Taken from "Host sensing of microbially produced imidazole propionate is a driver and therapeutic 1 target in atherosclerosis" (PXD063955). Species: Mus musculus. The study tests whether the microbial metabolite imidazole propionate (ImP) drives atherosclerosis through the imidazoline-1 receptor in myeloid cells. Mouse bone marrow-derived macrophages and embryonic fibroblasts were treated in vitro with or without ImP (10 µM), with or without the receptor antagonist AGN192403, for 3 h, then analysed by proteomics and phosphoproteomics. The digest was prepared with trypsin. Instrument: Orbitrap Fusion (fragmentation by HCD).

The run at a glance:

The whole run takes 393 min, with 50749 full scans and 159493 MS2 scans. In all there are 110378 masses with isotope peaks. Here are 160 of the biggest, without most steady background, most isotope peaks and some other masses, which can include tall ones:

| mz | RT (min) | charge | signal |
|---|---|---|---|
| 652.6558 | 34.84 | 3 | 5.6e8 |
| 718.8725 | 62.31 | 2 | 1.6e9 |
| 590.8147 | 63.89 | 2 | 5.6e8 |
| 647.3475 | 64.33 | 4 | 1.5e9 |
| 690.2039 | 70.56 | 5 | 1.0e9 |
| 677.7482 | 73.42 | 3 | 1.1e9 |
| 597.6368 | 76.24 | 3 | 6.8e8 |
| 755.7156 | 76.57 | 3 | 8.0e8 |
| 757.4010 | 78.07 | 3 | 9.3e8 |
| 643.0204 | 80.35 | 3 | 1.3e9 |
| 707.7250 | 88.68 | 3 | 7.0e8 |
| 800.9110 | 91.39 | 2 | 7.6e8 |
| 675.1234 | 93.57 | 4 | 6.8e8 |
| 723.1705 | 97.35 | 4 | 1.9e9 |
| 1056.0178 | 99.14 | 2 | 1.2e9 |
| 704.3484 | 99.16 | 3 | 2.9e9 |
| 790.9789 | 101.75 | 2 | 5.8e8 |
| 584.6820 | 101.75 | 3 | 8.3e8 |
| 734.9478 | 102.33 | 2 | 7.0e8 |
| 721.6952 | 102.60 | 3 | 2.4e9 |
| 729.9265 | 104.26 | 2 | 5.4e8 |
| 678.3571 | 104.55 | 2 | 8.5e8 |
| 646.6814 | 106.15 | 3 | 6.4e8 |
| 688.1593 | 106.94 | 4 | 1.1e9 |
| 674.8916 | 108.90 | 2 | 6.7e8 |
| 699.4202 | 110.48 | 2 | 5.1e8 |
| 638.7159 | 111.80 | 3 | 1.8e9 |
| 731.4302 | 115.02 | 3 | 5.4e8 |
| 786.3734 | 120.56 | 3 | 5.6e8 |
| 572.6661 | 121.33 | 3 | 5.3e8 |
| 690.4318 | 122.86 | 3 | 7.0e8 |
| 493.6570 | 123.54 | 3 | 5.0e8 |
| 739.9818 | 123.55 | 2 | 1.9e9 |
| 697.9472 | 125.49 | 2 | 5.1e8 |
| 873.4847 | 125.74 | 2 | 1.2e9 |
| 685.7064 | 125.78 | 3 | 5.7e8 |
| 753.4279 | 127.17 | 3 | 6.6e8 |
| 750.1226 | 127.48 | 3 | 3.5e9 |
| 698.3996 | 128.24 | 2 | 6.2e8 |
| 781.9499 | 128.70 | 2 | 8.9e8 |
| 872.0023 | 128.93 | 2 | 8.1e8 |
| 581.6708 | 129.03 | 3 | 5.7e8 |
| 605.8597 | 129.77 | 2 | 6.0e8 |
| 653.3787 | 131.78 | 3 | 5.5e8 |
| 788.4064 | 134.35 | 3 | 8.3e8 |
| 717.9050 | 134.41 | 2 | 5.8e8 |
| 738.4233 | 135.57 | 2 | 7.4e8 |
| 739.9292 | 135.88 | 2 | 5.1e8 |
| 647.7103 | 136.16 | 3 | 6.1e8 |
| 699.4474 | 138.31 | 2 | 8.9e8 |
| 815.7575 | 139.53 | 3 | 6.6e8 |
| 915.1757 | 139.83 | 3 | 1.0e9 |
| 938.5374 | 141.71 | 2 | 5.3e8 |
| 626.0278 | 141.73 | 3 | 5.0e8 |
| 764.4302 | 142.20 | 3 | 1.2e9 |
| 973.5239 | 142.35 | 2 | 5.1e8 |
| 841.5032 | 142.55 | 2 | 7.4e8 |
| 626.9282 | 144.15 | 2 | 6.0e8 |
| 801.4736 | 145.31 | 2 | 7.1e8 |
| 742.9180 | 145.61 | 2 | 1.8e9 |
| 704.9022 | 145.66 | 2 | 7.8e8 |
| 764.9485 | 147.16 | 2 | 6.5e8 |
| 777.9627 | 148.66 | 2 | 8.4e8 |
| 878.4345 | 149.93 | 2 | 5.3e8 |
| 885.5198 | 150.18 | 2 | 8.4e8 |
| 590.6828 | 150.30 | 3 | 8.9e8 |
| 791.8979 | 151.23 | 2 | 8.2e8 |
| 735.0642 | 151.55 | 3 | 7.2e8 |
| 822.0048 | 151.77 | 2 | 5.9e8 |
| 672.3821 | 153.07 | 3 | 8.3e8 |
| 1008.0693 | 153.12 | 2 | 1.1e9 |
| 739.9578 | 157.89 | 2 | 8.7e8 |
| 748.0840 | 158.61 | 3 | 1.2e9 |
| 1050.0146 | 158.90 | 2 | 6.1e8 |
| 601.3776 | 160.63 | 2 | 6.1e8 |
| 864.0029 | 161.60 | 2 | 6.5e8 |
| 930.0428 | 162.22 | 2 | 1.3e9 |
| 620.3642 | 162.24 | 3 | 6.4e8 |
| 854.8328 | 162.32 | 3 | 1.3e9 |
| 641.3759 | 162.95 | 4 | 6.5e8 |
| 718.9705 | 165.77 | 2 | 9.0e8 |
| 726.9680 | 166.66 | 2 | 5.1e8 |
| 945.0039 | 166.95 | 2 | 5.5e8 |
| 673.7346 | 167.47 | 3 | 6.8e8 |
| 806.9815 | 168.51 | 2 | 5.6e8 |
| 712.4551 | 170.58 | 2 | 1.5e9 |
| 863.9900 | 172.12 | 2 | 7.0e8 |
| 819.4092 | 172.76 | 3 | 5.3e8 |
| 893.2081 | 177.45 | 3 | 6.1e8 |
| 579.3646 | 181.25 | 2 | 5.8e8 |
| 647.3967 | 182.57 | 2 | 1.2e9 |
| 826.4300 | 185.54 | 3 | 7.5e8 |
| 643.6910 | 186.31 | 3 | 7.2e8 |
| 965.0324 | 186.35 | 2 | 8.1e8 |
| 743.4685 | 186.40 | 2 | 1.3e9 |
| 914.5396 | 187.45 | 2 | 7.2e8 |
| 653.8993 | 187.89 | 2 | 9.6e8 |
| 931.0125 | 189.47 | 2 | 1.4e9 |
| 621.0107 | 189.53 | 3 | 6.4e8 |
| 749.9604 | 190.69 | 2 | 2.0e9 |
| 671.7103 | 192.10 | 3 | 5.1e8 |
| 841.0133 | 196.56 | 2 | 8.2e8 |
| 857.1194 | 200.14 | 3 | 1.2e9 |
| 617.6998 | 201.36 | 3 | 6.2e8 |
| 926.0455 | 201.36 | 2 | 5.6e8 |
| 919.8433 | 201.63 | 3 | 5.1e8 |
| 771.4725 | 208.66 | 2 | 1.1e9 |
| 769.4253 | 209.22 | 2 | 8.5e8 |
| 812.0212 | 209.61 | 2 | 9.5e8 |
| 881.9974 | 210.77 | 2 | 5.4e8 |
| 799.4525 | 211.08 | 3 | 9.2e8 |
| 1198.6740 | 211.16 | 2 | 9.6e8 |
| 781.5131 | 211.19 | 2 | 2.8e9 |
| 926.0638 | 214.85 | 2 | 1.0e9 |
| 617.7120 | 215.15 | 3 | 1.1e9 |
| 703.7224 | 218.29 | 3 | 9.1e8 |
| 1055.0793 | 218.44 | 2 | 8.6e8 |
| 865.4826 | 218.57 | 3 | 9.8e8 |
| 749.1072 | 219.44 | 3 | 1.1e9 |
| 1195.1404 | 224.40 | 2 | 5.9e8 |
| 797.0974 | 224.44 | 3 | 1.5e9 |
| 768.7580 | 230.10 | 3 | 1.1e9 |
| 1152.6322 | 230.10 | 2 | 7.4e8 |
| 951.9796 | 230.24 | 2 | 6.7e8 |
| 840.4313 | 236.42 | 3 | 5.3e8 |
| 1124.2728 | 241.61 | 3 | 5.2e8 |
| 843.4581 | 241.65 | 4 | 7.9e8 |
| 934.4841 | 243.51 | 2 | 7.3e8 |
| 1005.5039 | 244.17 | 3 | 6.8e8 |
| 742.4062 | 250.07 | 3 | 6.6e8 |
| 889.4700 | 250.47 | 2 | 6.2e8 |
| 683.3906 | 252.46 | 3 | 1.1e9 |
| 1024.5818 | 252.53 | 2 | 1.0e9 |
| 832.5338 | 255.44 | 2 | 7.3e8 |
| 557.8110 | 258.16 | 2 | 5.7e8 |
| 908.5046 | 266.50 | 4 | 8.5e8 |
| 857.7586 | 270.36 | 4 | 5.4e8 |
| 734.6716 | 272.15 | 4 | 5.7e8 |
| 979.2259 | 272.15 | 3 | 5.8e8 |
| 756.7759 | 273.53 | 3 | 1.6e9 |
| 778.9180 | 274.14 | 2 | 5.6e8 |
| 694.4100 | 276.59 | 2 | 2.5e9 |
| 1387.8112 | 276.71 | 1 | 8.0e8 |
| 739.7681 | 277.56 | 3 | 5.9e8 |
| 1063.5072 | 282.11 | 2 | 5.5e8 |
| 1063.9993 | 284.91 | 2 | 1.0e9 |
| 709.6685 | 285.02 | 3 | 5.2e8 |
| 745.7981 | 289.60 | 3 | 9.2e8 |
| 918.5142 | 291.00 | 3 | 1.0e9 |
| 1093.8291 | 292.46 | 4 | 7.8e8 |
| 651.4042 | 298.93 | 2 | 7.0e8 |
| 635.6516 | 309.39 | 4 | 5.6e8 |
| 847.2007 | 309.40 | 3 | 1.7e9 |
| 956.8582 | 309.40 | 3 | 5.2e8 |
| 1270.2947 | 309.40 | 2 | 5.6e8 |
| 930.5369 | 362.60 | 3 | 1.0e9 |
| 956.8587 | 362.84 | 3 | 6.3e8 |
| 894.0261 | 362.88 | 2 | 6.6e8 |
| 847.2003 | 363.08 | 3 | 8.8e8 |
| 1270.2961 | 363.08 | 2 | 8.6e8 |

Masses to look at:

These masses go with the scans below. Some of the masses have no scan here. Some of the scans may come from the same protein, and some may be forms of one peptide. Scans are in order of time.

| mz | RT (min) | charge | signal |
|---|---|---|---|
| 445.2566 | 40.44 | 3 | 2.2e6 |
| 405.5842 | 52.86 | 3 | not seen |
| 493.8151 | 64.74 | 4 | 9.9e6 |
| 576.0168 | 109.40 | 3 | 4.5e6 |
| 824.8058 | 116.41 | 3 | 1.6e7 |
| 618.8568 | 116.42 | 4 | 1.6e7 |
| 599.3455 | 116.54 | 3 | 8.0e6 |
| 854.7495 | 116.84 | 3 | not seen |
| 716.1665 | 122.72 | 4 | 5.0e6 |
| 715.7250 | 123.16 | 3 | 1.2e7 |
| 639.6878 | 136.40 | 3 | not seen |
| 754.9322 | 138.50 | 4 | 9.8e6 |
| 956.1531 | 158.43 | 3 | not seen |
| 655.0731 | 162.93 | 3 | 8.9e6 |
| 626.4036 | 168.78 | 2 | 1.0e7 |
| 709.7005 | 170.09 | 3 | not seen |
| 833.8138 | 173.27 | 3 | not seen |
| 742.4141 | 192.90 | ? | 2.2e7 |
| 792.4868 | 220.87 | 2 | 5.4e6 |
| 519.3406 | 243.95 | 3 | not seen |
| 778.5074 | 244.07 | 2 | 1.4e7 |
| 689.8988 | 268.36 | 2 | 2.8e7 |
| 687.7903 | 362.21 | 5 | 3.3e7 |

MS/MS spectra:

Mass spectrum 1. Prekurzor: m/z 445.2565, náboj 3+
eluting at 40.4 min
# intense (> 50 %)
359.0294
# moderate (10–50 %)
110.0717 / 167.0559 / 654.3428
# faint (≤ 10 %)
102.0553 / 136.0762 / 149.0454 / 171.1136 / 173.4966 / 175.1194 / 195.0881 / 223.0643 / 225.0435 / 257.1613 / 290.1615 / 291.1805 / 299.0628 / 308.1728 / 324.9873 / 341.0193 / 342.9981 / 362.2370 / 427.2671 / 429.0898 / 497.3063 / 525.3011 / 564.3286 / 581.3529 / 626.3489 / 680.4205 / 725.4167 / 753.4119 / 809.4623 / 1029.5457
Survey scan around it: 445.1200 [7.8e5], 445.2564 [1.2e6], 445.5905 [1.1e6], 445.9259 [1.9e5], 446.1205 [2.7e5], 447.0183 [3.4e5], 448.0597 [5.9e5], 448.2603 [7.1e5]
Peaks accounted for:
175.12	y1 +R
581.35	y5
291.18	y5 2+
680.42	y6 +V
809.46	y7 +E
362.24	b1 +[+304.2071]-G
525.30	b2 +Y
654.34	b3 +E
753.41	b4 +V
257.16	y2-NH3
427.27	y4-NH3
564.33	y5-NH3
497.31	a2
626.35	a3
725.42	a4
308.17	HGI internal
102.06	Imm-E
110.07	Imm-H
136.08	Imm-Y
Leading candidate: [+304.2071]-GYEVHGIVR [99%]
Source protein: GDP-mannose 4,6 dehydratase (Gmds, Q8K0C9)

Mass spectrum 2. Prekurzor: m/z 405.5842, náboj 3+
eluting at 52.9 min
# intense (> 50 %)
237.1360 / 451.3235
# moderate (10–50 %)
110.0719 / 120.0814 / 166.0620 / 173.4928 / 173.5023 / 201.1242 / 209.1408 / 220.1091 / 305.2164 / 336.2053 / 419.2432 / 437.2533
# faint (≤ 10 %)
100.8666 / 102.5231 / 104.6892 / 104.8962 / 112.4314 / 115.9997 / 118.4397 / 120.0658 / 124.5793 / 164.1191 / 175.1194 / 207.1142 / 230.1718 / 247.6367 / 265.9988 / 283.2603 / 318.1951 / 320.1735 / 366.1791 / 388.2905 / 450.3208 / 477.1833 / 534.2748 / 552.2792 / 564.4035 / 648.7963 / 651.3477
Peaks accounted for:
451.32	y1 +K[+304.2071]
564.40	y2 +L
237.14	b2 +VH
336.21	b3 +V
437.25	b4 +T
651.35	b6 +VD
318.20	b3-H2O
419.24	b4-H2O
209.14	a2
201.12	VT internal
110.07	Imm-H
305.22	cleaved tag
Leading candidate: VHVTVDLK[+304.2071] [98%]
Source protein: GDP-mannose 4,6 dehydratase (Gmds, Q8K0C9)

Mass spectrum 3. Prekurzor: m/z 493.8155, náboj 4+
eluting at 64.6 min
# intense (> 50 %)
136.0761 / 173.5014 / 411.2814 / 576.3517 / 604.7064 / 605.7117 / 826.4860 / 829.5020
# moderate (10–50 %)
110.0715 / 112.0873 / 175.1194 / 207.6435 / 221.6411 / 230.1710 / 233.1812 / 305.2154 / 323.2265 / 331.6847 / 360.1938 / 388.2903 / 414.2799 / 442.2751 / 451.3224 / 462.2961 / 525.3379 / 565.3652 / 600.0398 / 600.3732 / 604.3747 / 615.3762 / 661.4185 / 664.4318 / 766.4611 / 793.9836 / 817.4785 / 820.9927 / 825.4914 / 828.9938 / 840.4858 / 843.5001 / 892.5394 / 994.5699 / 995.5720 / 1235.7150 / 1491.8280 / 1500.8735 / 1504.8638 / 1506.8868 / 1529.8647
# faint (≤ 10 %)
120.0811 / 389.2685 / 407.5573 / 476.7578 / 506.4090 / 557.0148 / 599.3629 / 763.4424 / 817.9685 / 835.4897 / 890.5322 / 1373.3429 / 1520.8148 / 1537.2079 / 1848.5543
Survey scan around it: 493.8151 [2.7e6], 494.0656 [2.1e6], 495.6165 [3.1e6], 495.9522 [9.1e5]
Peaks accounted for:
175.12	y1 +R
411.28	y4 2+ +LTK[+304.2071]
525.34	y6 2+ +ID
462.30	b3 2+ +[+304.2071]-K[+304.2071]AD
576.35	b5 2+ +ID
112.09	Imm-R-NH3
305.22	cleaved tag
Leading candidate: [+304.2071]-K[+304.2071]ADIDLTK[+304.2071]R [50%]
Source protein: Small ribosomal subunit protein uS13 (Rps18, P62270), if the peptide is right

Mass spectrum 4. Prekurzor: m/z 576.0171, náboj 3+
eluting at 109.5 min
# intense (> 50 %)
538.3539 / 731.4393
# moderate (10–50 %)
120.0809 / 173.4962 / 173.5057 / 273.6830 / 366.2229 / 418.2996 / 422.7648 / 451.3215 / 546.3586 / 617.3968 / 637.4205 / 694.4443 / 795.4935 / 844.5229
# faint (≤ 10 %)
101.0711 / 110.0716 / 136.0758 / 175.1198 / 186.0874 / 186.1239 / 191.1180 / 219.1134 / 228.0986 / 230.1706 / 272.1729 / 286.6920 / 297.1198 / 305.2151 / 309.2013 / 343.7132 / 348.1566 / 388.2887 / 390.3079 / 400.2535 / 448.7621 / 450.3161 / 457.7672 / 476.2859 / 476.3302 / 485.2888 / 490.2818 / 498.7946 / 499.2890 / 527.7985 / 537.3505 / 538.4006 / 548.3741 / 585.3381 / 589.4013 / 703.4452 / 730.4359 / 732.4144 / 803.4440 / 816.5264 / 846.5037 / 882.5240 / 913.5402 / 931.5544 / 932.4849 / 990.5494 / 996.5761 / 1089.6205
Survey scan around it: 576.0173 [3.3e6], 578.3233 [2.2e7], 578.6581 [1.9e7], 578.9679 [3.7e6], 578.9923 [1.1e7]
Peaks accounted for:
451.32	y1 +K[+304.2071]
538.35	y2 +S
637.42	y3 +V
694.44	y4 +G
795.49	y5 +T
882.52	y6 +S
418.30	b1 +[+304.2071]-L
546.36	b2 +Q
617.40	b3 +A
731.44	b4 +N
844.52	b5 +I
931.55	b6 +S
1089.62	b8 +TG
913.54	b6-H2O
390.31	a1
589.40	a3
703.45	a4
816.53	a5
186.09	AN internal
101.07	Imm-Q
305.22	cleaved tag
Leading candidate: [+304.2071]-LQANISTGVSK[+304.2071] [99%]
Source protein: Small subunit processome component 20 homolog (Utp20, Q5XG71)

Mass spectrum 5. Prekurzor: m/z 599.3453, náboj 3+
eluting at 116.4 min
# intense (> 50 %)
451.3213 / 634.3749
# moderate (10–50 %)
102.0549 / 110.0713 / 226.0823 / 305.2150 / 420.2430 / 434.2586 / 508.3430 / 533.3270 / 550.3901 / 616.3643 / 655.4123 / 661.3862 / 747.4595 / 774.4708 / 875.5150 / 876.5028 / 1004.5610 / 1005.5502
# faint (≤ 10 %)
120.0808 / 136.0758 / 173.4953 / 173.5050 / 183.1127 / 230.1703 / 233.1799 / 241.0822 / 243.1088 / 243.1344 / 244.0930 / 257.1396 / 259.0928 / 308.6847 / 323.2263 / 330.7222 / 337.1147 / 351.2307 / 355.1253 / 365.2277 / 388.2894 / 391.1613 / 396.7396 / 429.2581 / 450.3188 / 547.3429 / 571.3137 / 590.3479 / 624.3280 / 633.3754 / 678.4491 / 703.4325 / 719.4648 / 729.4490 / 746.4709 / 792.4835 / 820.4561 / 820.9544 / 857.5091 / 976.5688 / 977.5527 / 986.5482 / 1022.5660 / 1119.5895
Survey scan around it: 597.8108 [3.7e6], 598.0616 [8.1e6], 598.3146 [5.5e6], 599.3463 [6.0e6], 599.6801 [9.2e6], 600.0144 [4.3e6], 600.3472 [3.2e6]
Peaks accounted for:
451.32	y1 +K[+304.2071]
508.34	y2 +G
655.41	y3 +F
396.74	y4 2+ +H
1022.57	y6 +TE
434.26	b1 +[+304.2071]-E
547.34	b2 +L
661.39	b3 +N
774.47	b4 +L
875.52	b5 +T
1004.56	b6 +E
571.31	b7 2+ +H
857.51	b5-H2O
986.55	b6-H2O
746.47	a4
976.57	a6
102.05	Imm-E
110.07	Imm-H
120.08	Imm-F
305.22	cleaved tag
Leading candidate: [+304.2071]-ELNLTEHFGK[+304.2071] [99%]
Source protein: Small subunit processome component 20 homolog (Utp20, Q5XG71)
Probably co-isolated: [+304.2071]-DLTLEENQVK[+304.2071], 3+, precursor 599.68. Ions: b2 533.33, y2 550.39, b3 634.37, y3 678.45, b4 747.46, b5 876.50, b6 1005.55, b7 1119.59

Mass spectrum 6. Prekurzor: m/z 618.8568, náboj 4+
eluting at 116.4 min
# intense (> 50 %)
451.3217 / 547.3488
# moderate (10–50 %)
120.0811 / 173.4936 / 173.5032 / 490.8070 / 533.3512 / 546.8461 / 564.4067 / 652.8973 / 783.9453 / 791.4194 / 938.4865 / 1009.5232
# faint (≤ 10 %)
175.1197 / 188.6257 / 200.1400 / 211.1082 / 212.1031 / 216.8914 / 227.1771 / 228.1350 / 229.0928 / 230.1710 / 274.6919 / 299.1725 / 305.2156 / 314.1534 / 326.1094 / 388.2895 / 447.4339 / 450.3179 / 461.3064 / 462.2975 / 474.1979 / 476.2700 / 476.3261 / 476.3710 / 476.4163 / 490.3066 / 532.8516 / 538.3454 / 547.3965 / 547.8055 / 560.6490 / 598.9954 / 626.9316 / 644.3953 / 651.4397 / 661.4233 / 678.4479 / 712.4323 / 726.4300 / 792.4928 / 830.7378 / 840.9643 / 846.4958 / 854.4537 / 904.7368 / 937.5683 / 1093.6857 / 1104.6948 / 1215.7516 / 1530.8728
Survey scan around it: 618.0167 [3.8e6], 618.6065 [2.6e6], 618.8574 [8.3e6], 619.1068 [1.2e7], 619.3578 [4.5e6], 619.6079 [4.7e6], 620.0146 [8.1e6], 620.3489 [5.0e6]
Peaks accounted for:
451.32	y1 +K[+304.2071]
564.41	y2 +I
678.45	y3 +N
792.49	y4 +N
462.30	b3 2+ +[+304.2071]-K[+304.2071]GE
490.81	b4 2+ +G
1093.69	b5 +L
547.35	b5 2+
652.90	b7 2+ +PN
726.43	b8 2+ +F
783.95	b9 2+ +D
840.96	b10 2+ +N
661.42	y3-NH3
538.35	b5-H2O 2+
200.14	NI-CO internal
212.10	PN internal
228.14	NI internal
229.09	NN internal
474.20	PNFD internal
120.08	Imm-F
305.22	cleaved tag
Leading candidate: [+304.2071]-K[+304.2071]GEGLPNFDNNNIK[+304.2071] [99%]
Source protein: DnaJ homolog subfamily B member 11 (Dnajb11, Q99KV1)

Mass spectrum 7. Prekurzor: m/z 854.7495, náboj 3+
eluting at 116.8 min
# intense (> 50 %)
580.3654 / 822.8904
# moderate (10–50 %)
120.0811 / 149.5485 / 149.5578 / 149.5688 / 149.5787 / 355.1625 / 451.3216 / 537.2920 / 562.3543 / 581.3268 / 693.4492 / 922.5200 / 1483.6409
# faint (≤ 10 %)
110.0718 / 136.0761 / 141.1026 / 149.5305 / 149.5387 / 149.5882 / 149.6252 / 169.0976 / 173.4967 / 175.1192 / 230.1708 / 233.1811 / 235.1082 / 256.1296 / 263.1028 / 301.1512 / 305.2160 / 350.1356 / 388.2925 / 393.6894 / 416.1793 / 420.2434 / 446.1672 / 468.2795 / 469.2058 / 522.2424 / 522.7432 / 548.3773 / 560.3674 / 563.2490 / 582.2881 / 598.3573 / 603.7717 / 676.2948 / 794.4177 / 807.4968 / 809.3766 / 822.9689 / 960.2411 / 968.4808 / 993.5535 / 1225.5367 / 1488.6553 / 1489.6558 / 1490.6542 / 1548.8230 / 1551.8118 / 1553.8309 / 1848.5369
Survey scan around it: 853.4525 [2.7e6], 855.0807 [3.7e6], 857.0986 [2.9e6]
Peaks accounted for:
451.32	y1 +K[+304.2071]
580.37	y2 +E
693.45	y3 +I
807.50	y4 +N
922.52	y5 +D
993.55	y6 +A
581.33	y8 2+ +PA
1553.83	y12
263.10	b2 +FD
350.14	b3 +S
563.25	b5 +NV
562.35	y2-H2O
446.17	b4-H2O
235.11	a2
256.13	SPA internal
301.15	SNV internal
355.16	PAAD internal
416.18	DSNV internal
469.21	PAADN internal
582.29	PAADNI internal
120.08	Imm-F
305.22	cleaved tag
Leading candidate: FDSNVSGQSSFGTSPAADNIEK[+304.2071] [99%]
Source protein: OCIA domain-containing protein 1 (Ociad1, Q9CRD0)

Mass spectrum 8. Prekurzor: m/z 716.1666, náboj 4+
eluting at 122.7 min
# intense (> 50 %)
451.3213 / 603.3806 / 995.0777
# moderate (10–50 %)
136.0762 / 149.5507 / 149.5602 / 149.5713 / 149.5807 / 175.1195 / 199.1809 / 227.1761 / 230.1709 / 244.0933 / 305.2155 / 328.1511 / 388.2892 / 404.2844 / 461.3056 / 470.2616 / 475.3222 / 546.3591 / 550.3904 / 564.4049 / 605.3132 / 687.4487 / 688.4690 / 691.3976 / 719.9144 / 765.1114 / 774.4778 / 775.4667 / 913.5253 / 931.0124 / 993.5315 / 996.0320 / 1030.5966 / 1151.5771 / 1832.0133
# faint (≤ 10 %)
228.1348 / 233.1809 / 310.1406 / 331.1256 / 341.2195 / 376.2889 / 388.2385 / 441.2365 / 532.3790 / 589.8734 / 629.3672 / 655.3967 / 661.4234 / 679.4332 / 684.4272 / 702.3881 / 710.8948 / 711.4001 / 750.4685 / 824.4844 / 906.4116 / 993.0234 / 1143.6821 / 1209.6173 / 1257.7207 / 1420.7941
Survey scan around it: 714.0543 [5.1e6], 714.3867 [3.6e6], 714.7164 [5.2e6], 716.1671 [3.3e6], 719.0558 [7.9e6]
Peaks accounted for:
451.32	y1 +K[+304.2071]
550.39	y2 +V
687.45	y3 +H
774.48	y4 +S
1030.60	y7 +GAQ
1143.68	y8 +L
1257.72	y9 +N
629.37	y9 2+
1420.79	y10 +Y
710.89	y10 2+
931.01	y14 2+
765.11	y15 3+ +K[+304.2071]
227.18	b2 +II
341.22	b3 +N
470.26	b4 +E
532.38	y2-H2O
702.39	y10-NH3 2+
199.18	a2
310.14	PTE-H2O internal
328.15	PTE internal
441.24	PTEI internal
661.42	EVK[+304.2071] internal
775.47	NEVK[+304.2071] internal
136.08	Imm-Y
305.22	cleaved tag
711.40	y10 2+ isotope
Leading candidate: IINEVK[+304.2071]PTEIYNLGAQSHVK[+304.2071] [99%]
Source protein: GDP-mannose 4,6 dehydratase (Gmds, Q8K0C9)

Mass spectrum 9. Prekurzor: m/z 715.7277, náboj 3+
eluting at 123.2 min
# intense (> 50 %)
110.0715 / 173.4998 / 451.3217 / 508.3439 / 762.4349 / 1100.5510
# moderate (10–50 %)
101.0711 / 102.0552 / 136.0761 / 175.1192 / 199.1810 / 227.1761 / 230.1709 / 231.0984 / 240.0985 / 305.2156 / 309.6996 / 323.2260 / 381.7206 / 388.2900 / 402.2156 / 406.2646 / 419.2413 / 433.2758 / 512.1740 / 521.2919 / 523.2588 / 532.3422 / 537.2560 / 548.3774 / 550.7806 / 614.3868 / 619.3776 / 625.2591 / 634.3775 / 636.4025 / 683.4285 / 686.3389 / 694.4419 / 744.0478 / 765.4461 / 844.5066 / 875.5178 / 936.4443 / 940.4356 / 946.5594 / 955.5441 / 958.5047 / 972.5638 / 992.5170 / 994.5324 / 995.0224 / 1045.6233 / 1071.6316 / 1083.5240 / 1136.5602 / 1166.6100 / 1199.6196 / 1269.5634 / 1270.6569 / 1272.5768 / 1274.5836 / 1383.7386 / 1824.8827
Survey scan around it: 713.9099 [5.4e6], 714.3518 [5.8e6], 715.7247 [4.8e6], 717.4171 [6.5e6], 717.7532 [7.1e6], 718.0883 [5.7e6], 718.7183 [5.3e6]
Peaks accounted for:
451.32	y1 +K[+304.2071]
1270.66	y8
1383.74	y9 +L
532.34	b2 +[+304.2071]-AR
762.43	b4 +TE
381.72	b4 2+
875.52	b5 +L
619.38	y3-H2O
102.06	Imm-E
Leading candidate: [+304.2071]-ARTELLNVC[+57.0215]M[+15.9949]DAK[+304.2071] [45%]
Source protein: Folate receptor alpha (Folr1, P35846), if the peptide is right

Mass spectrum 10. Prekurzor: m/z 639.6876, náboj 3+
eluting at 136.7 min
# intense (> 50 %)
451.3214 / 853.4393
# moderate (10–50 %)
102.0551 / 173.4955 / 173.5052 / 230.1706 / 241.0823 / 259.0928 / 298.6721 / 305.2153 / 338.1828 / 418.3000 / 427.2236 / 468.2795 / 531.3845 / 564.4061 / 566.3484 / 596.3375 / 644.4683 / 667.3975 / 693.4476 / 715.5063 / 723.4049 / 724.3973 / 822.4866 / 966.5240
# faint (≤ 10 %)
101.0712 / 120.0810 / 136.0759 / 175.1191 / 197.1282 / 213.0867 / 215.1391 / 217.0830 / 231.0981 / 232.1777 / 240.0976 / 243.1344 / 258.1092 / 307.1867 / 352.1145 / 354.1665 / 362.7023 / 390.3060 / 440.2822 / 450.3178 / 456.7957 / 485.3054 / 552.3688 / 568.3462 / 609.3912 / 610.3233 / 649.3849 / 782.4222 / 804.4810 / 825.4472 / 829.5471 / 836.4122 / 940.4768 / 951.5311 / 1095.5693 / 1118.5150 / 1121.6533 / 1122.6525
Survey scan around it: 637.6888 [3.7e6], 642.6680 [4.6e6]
Peaks accounted for:
451.32	y1 +K[+304.2071]
564.41	y2 +I
693.45	y3 +E
822.49	y4 +E
951.53	y5 +E
468.28	b1 +[+304.2071]-Y
596.34	b2 +Q
724.40	b3 +Q
853.44	b4 +E
966.52	b5 +L
1095.57	b6 +E
804.48	y4-H2O
836.41	b4-NH3
440.28	a1
568.35	a2
825.45	a4
215.14	EL-CO internal
231.10	EE-CO internal
240.10	QE-H2O internal
241.08	EE-H2O internal
243.13	EL internal
258.11	QE internal
259.09	EE internal
101.07	Imm-Q
102.06	Imm-E
136.08	Imm-Y
305.22	cleaved tag
Leading candidate: [+304.2071]-YQQELEEEIK[+304.2071] [99%]
Source protein: Atlastin-3 (Atl3, Q91YH5)

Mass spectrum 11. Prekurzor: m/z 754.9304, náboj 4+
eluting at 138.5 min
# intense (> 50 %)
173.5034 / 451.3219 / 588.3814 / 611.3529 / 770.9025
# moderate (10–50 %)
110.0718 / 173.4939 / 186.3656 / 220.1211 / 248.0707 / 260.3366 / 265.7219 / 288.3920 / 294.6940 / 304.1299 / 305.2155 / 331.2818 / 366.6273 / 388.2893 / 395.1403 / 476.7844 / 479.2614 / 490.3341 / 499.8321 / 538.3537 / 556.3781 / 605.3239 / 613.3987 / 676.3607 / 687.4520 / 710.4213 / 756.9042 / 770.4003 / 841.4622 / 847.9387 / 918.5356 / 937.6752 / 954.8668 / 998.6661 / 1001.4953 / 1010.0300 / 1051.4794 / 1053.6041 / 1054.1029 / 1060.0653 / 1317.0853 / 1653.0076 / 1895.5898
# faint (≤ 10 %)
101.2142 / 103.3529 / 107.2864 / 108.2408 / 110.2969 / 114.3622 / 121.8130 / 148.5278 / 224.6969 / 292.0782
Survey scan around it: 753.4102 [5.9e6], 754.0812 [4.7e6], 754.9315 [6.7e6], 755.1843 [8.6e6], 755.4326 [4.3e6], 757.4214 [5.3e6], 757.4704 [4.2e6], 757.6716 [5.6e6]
Peaks accounted for:
451.32	y1 +K[+304.2071]
588.38	y2 +H
294.69	y2 2+
687.45	y3 +V
998.67	y6 +VVL
613.40	y8 2+ +VQ
605.32	b4
676.36	b5 +A
1051.48	b8 +MEN[+0.9840]
770.90	b10 2+ +GK[+304.2071]
847.94	b12 2+ +PG
1010.03	b15 2+ +PVQ
479.26	PGPVQ internal
110.07	Imm-H
305.22	cleaved tag
Leading candidate: [+304.2071]-GAGDAMEN[+0.9840]GK[+304.2071]PGPVQVVLVHK[+304.2071] [95%]
Source protein: Atlastin-3 (Atl3, Q91YH5)

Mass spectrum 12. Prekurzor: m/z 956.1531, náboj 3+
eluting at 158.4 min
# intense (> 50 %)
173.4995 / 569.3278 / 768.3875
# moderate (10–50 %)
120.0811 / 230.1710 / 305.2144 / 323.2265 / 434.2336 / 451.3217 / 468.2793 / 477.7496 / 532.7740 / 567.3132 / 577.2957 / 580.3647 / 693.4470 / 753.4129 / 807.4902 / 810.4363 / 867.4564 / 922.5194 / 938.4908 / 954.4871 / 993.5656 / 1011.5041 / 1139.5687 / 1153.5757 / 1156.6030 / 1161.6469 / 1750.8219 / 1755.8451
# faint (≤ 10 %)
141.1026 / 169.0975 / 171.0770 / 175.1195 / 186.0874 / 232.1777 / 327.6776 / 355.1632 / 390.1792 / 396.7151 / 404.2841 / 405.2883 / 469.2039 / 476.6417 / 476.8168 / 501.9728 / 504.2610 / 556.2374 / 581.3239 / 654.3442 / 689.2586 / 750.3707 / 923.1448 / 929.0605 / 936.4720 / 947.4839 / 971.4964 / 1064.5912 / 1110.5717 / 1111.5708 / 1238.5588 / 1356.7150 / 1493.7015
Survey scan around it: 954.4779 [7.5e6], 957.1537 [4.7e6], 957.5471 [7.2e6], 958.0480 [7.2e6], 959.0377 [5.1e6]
Compared with scan 7, this peptide measures about 304.21 Da heavier. Recurring here: scan 7's y1, y2, y3, y4, y5, y6 and y8 2+. Moved by the same mass: scan 7's b2 to 567.31, b3 to 654.34, b5 to 867.46.
Peaks accounted for:
451.32	y1 +K[+304.2071]
580.36	y2 +E
693.45	y3 +I
807.49	y4 +N
922.52	y5 +D
993.57	y6 +A
1064.59	y7 +A
1161.65	y8 +P
581.32	y8 2+
567.31	b2 +[+304.2071]-FD
654.34	b3 +S
768.39	b4 +N
867.46	b5 +V
954.49	b6 +S
1011.50	b7 +G
1139.57	b8 +Q
750.37	b4-H2O
936.47	b6-H2O
1111.57	a8
141.10	PA-CO internal
169.10	PA internal
186.09	GQ internal
355.16	PAAD internal
469.20	PAADN internal
120.08	Imm-F
305.21	cleaved tag
Leading candidate: [+304.2071]-FDSNVSGQSSFGTSPAADNIEK[+304.2071] [99%]
Source protein: OCIA domain-containing protein 1 (Ociad1, Q9CRD0)

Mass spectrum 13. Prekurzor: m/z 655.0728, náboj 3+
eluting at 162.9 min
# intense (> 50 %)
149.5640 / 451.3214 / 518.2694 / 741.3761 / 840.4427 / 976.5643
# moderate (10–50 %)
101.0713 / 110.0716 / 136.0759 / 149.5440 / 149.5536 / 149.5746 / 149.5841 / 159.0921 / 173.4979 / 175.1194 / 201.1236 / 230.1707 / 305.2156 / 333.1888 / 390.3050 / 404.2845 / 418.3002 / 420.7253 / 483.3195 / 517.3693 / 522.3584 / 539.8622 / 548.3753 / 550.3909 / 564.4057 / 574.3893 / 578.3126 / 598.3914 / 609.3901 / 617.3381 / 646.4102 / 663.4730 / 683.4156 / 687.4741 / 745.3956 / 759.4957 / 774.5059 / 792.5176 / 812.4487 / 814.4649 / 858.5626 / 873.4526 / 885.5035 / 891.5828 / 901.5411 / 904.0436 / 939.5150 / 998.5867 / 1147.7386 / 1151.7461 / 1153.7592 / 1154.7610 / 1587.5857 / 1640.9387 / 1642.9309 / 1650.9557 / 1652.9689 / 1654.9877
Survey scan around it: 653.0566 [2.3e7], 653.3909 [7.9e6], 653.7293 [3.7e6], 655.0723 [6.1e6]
Peaks accounted for:
451.32	y1 +K[+304.2071]
598.39	y2 +F
814.46	y4 +SE
885.50	y5 +A
998.59	y6 +I
418.30	b1 +[+304.2071]-L
483.32	b3 2+ +K[+304.2071]D
539.86	b4 2+ +I
683.42	b7 2+ +ASE
390.31	a1
305.22	cleaved tag
Leading candidate: [+304.2071]-LK[+304.2071]DIASEFK[+304.2071] [99%]
Source protein: Atlastin-3 (Atl3, Q91YH5)
Probably co-isolated: [+304.2071]-VIGLSSDLQQVGGASAR, 3+, precursor 654.70. Ions: y1 175.12, y3 333.19, b2 517.37, y6 518.27, b3 574.39, y7 617.34, b4 687.47, y8 745.40, b5 774.51, y9 873.45, b7 976.56

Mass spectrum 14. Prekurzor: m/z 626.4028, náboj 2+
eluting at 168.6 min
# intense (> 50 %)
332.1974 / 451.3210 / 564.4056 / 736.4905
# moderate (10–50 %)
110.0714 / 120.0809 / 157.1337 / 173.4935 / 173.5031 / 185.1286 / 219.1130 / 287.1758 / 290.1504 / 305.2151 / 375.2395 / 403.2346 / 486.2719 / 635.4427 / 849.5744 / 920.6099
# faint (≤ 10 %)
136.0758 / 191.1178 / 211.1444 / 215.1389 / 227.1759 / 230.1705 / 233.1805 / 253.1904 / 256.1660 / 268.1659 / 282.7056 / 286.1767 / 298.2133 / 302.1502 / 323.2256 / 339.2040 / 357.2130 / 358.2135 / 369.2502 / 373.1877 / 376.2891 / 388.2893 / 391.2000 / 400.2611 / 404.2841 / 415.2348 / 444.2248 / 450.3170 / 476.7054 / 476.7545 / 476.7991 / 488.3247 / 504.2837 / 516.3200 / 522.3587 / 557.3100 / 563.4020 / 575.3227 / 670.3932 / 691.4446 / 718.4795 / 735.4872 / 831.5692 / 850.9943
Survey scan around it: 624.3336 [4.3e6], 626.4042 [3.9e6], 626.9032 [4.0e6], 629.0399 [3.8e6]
Peaks accounted for:
451.32	y1 +K[+304.2071]
564.41	y2 +I
635.44	y3 +A
736.49	y4 +T
849.57	y5 +I
920.61	y6 +A
185.13	b2 +IA
332.20	b3 +F
403.23	b4 +A
516.32	b5 +I
718.48	y4-H2O
831.57	y5-H2O
670.39	b7-H2O
157.13	a2
375.24	a4
488.32	a5
191.12	AF-CO internal
215.14	IT internal
219.11	AF internal
268.17	AIT-H2O internal
286.18	AIT internal
290.15	AFA internal
357.21	AITA internal
120.08	Imm-F
305.22	cleaved tag
Leading candidate: IAFAITAIK[+304.2071] [99%]
Source protein: Small ribosomal subunit protein uS13 (Rps18, P62270)

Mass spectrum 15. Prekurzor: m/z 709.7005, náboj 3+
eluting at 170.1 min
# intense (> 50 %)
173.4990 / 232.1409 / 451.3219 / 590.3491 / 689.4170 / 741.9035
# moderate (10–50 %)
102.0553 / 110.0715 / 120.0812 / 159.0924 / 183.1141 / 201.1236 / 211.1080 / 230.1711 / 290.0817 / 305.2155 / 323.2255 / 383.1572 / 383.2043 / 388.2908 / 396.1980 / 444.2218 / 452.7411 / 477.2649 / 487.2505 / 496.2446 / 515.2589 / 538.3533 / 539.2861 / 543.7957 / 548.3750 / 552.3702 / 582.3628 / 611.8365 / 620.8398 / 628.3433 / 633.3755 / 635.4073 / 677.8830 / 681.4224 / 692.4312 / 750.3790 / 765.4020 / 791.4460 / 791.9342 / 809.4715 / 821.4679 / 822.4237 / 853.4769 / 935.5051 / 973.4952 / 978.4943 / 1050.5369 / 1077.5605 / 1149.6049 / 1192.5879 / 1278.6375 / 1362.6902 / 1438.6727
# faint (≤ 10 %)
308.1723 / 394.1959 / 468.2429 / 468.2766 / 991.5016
Peaks accounted for:
232.14	y2 +GR
444.22	y4 +PD
515.26	y5 +A
628.34	y6 +L
765.40	y7 +H
383.20	y7 2+
822.42	y8 +G
935.51	y9 +L
1050.54	y10 +D
1149.60	y11 +V
1278.64	y12 +E
1438.67	y13 +C[+57.0215]
477.26	b2 +[+304.2071]-GD
590.35	b3 +L
689.42	b4 +V
978.49	b6 +C[+57.0215]E
1077.56	b7 +V
1192.59	b8 +D
1362.69	b10 +LG
750.38	b11 2+ +H
290.08	C[+57.0215]E internal
308.17	LGH internal
102.06	Imm-E
110.07	Imm-H
305.22	cleaved tag
Leading candidate: [+304.2071]-GDLVC[+57.0215]EVDLGHLAPDGR [99%]
Source protein: Prostaglandin reductase-3 (Ptgr3, Q8BGC4)

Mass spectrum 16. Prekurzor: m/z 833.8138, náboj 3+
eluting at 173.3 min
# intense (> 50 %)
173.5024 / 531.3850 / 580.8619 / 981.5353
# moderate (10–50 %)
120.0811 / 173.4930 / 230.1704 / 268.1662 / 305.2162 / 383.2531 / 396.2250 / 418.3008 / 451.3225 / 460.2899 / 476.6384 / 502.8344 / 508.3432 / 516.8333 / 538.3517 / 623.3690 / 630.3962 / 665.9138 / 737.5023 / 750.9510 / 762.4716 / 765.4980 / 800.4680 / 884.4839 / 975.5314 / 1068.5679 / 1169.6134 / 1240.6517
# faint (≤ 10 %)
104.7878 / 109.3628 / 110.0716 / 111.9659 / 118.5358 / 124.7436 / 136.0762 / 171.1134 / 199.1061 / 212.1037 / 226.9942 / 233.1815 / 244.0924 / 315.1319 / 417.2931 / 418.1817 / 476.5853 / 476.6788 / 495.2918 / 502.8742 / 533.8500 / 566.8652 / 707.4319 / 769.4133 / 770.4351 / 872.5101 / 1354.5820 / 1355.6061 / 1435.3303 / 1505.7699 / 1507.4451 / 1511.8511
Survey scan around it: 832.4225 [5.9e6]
Peaks accounted for:
451.32	y1 +K[+304.2071]
508.34	y2 +G
623.37	y3 +D
770.44	y4 +F
884.48	y5 +N
981.54	y6 +P
1068.57	y7 +S
1169.61	y8 +T
1240.65	y9 +A
418.30	b1 +[+304.2071]-L
531.39	b2 +L
765.50	b4 +PH
383.25	b4 2+
460.29	b6 2+ +PG
516.83	b7 2+ +L
580.86	b8 2+ +Q
630.40	b9 2+ +V
665.91	b10 2+ +A
707.43	b11-H2O 2+
750.95	b12-H2O 2+
737.50	a4
171.11	GL internal
212.10	PN internal
268.17	PGL internal
396.23	PGLQ internal
495.29	PGLQV internal
110.07	Imm-H
120.08	Imm-F
305.22	cleaved tag
Leading candidate: [+304.2071]-LLPHPGLQVATSPNFDGK[+304.2071] [99%]
Source protein: Atlastin-3 (Atl3, Q91YH5)

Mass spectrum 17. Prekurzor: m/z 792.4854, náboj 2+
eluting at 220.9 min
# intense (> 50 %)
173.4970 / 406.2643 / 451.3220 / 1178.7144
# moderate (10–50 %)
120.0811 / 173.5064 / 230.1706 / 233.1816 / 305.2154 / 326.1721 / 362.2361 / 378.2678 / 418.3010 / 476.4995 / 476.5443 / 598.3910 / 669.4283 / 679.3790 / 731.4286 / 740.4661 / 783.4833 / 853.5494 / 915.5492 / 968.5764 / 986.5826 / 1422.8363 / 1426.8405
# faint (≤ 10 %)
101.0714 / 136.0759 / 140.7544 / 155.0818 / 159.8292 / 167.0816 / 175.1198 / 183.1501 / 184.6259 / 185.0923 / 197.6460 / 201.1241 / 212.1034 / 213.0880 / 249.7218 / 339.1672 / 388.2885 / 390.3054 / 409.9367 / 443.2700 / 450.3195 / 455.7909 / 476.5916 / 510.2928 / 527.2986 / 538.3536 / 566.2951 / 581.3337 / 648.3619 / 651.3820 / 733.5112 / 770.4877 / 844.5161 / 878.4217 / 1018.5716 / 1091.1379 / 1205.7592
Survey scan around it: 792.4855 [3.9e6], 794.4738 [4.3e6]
Peaks accounted for:
451.32	y1 +K[+304.2071]
598.39	y2 +F
669.43	y3 +A
740.47	y4 +A
853.55	y5 +L
968.58	y6 +D
1178.71	y8 +PL
406.26	b1 +[+304.2071]-T
731.43	b4 +PLD
844.52	b5 +L
915.55	b6 +A
986.58	b7 +A
378.27	a1
783.48	precursor-H2O 2+
326.17	PLD internal
510.29	PLDLA internal
581.33	PLDLAA internal
120.08	Imm-F
305.22	cleaved tag
Leading candidate: [+304.2071]-TPLDLAAFK[+304.2071] [99%]
Source protein: Serine/threonine-protein phosphatase 6 regulatory ankyrin repeat subunit A (Ankrd28, Q505D1)

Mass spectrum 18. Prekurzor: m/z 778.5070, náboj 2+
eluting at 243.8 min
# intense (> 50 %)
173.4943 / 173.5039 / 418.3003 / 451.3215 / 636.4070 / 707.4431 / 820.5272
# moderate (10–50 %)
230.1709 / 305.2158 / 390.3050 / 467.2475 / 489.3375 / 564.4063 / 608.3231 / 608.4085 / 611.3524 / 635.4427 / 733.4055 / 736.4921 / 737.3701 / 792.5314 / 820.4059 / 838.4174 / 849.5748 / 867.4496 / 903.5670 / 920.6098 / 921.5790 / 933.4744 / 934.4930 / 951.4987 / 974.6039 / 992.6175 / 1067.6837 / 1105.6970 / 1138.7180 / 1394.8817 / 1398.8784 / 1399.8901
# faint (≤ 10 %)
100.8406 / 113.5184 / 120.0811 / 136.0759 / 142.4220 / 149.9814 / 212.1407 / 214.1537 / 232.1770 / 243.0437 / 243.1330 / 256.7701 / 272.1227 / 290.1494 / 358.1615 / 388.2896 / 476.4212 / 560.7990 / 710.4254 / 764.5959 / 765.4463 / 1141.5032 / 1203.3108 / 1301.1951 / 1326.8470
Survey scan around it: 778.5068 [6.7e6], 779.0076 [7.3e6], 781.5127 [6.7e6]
Compared with scan 14, this peptide measures about 304.21 Da heavier. The peaks in common include scan 14's y1, y2, y3, y4, y5 and y6. Shifted by that mass: that scan's b2 to 489.34, b3 to 636.41, b4 to 707.44, b5 to 820.53.
Peaks accounted for:
451.32	y1 +K[+304.2071]
564.41	y2 +I
635.44	y3 +A
736.49	y4 +T
849.57	y5 +I
920.61	y6 +A
1067.68	y7 +F
1138.72	y8 +A
418.30	b1 +[+304.2071]-I
489.34	b2 +A
636.41	b3 +F
707.44	b4 +A
820.53	b5 +I
921.58	b6 +T
992.62	b7 +A
1105.70	b8 +I
903.57	b6-H2O
974.60	b7-H2O
390.31	a1
608.41	a3
792.53	a5
290.15	AFA internal
120.08	Imm-F
305.22	cleaved tag
Leading candidate: [+304.2071]-IAFAITAIK[+304.2071] [99%]
Source protein: Small ribosomal subunit protein uS13 (Rps18, P62270)
Probably co-isolated: [+304.2071]-TSDETLLEDAIEVC[+57.0215]K[+304.2071], 3+, precursor 777.75. Ions: b3 608.32, y2 611.35, y3 710.43, b4 737.37, b5 838.42, b6 951.50

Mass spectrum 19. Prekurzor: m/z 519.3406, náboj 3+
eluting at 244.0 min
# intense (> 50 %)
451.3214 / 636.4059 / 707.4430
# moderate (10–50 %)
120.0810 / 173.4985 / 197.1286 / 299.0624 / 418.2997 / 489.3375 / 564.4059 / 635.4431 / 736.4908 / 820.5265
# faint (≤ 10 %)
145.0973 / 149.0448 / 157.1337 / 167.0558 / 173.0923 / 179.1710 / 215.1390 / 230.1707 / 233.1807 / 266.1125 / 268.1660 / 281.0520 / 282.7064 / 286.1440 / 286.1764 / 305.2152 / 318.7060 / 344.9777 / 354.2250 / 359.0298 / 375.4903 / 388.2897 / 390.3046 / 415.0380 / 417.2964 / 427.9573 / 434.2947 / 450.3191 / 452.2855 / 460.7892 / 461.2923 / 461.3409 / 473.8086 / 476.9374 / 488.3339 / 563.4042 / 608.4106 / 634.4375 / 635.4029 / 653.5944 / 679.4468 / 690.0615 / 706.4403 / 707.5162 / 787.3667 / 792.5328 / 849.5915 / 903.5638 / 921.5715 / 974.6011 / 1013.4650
The same neutral mass as scan 18, in a different charge state and at about the same time. The peaks in common include that scan's b3, b4, b5, b6, y1, y2, y3 and y4.
Peaks accounted for:
451.32	y1 +K[+304.2071]
564.41	y2 +I
282.71	y2 2+
635.44	y3 +A
736.49	y4 +T
418.30	b1 +[+304.2071]-I
489.34	b2 +A
636.41	b3 +F
707.44	b4 +A
820.53	b5 +I
921.57	b6 +T
434.29	y1-NH3
903.56	b6-H2O
974.60	b7-H2O
390.30	a1
461.34	a2
608.41	a3
679.45	a4
792.53	a5
145.10	TA-CO internal
173.09	TA internal
197.13	IT-H2O internal
215.14	IT internal
268.17	AIT-H2O internal
286.18	AIT internal
120.08	Imm-F
305.22	cleaved tag
Leading candidate: [+304.2071]-IAFAITAIK[+304.2071] [99%]
Source protein: Small ribosomal subunit protein uS13 (Rps18, P62270)

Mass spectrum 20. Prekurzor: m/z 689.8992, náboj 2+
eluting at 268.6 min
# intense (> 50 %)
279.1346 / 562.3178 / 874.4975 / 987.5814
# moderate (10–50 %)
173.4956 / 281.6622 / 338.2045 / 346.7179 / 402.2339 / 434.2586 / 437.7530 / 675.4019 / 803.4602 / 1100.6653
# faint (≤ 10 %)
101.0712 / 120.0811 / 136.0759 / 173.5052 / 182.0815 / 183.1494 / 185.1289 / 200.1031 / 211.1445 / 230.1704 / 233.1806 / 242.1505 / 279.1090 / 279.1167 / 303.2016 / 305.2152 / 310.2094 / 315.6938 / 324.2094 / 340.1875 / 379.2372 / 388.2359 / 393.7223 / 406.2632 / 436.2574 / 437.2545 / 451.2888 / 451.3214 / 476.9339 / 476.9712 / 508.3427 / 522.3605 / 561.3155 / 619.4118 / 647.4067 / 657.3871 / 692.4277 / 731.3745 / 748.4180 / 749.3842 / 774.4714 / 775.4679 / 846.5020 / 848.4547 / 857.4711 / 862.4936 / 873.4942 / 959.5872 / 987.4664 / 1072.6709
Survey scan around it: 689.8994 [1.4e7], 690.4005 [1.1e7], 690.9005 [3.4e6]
Peaks accounted for:
182.08	y1 +Y
279.13	y2 +P
434.26	b1 +[+304.2071]-E
562.32	b2 +Q
675.40	b3 +L
803.46	b4 +Q
874.50	b5 +A
987.58	b6 +L
1100.67	b7 +I
657.39	b3-H2O
857.47	b5-NH3
406.26	a1
647.41	a3
775.47	a4
846.50	a5
959.59	a6
1072.67	a7
183.15	IP-CO internal
185.13	AL internal
200.10	QA internal
211.14	IP internal
242.15	QL internal
101.07	Imm-Q
136.08	Imm-Y
305.22	cleaved tag
Leading candidate: [+304.2071]-EQLQALIPY [99%]
Source protein: Atlastin-3 (Atl3, Q91YH5)

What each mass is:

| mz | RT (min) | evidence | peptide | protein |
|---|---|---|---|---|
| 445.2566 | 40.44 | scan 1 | [+304.2071]-GYEVHGIVR | Gmds |
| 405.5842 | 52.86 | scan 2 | VHVTVDLK[+304.2071] | Gmds |
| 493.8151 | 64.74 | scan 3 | [+304.2071]-K[+304.2071]ADIDLTK[+304.2071]R (uncertain) | Rps18, if the peptide is right |
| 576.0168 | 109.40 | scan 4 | [+304.2071]-LQANISTGVSK[+304.2071] | Utp20 |
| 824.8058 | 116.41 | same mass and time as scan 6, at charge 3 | [+304.2071]-K[+304.2071]GEGLPNFDNNNIK[+304.2071] | Dnajb11 |
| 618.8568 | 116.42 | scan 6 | [+304.2071]-K[+304.2071]GEGLPNFDNNNIK[+304.2071] | Dnajb11 |
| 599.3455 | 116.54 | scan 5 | [+304.2071]-ELNLTEHFGK[+304.2071] | Utp20 |
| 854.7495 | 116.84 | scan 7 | FDSNVSGQSSFGTSPAADNIEK[+304.2071] | Ociad1 |
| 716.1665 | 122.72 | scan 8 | IINEVK[+304.2071]PTEIYNLGAQSHVK[+304.2071] | Gmds |
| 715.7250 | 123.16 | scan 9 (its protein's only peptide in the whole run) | [+304.2071]-ARTELLNVC[+57.0215]M[+15.9949]DAK[+304.2071] (only a guess) | Folr1, if the peptide is right (rests on one peptide) |
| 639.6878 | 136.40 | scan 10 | [+304.2071]-YQQELEEEIK[+304.2071] | Atl3 |
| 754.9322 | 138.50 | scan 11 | [+304.2071]-GAGDAMEN[+0.9840]GK[+304.2071]PGPVQVVLVHK[+304.2071] | Atl3 |
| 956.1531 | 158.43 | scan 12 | [+304.2071]-FDSNVSGQSSFGTSPAADNIEK[+304.2071] | Ociad1 |
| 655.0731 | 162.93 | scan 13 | [+304.2071]-LK[+304.2071]DIASEFK[+304.2071] | Atl3 |
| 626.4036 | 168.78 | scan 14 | IAFAITAIK[+304.2071] | Rps18 |
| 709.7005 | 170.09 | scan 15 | [+304.2071]-GDLVC[+57.0215]EVDLGHLAPDGR | Ptgr3 |
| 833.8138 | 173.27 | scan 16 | [+304.2071]-LLPHPGLQVATSPNFDGK[+304.2071] | Atl3 |
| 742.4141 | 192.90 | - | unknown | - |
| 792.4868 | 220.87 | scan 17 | [+304.2071]-TPLDLAAFK[+304.2071] | Ankrd28 |
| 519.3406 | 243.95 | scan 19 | [+304.2071]-IAFAITAIK[+304.2071] | Rps18 |
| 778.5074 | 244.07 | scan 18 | [+304.2071]-IAFAITAIK[+304.2071] | Rps18 |
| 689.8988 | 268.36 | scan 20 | [+304.2071]-EQLQALIPY | Atl3 |
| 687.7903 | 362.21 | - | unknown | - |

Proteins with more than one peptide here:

- Scans 1, 2 and 8: 3 peptides of GDP-mannose 4,6 dehydratase (Gmds, Q8K0C9). These scans cover residues 47-55, 96-115 and 315-322 of its 372 residues.
- Scans 4 and 5: 2 peptides of Small subunit processome component 20 homolog (Utp20, Q5XG71). These scans cover residues 57-66 and 634-644 of its 2788 residues.
- Scans 10, 11, 13, 16 and 20: 5 peptides of Atlastin-3 (Atl3, Q91YH5). These scans cover residues 14-34, 264-299 and 413-422 of its 541 residues.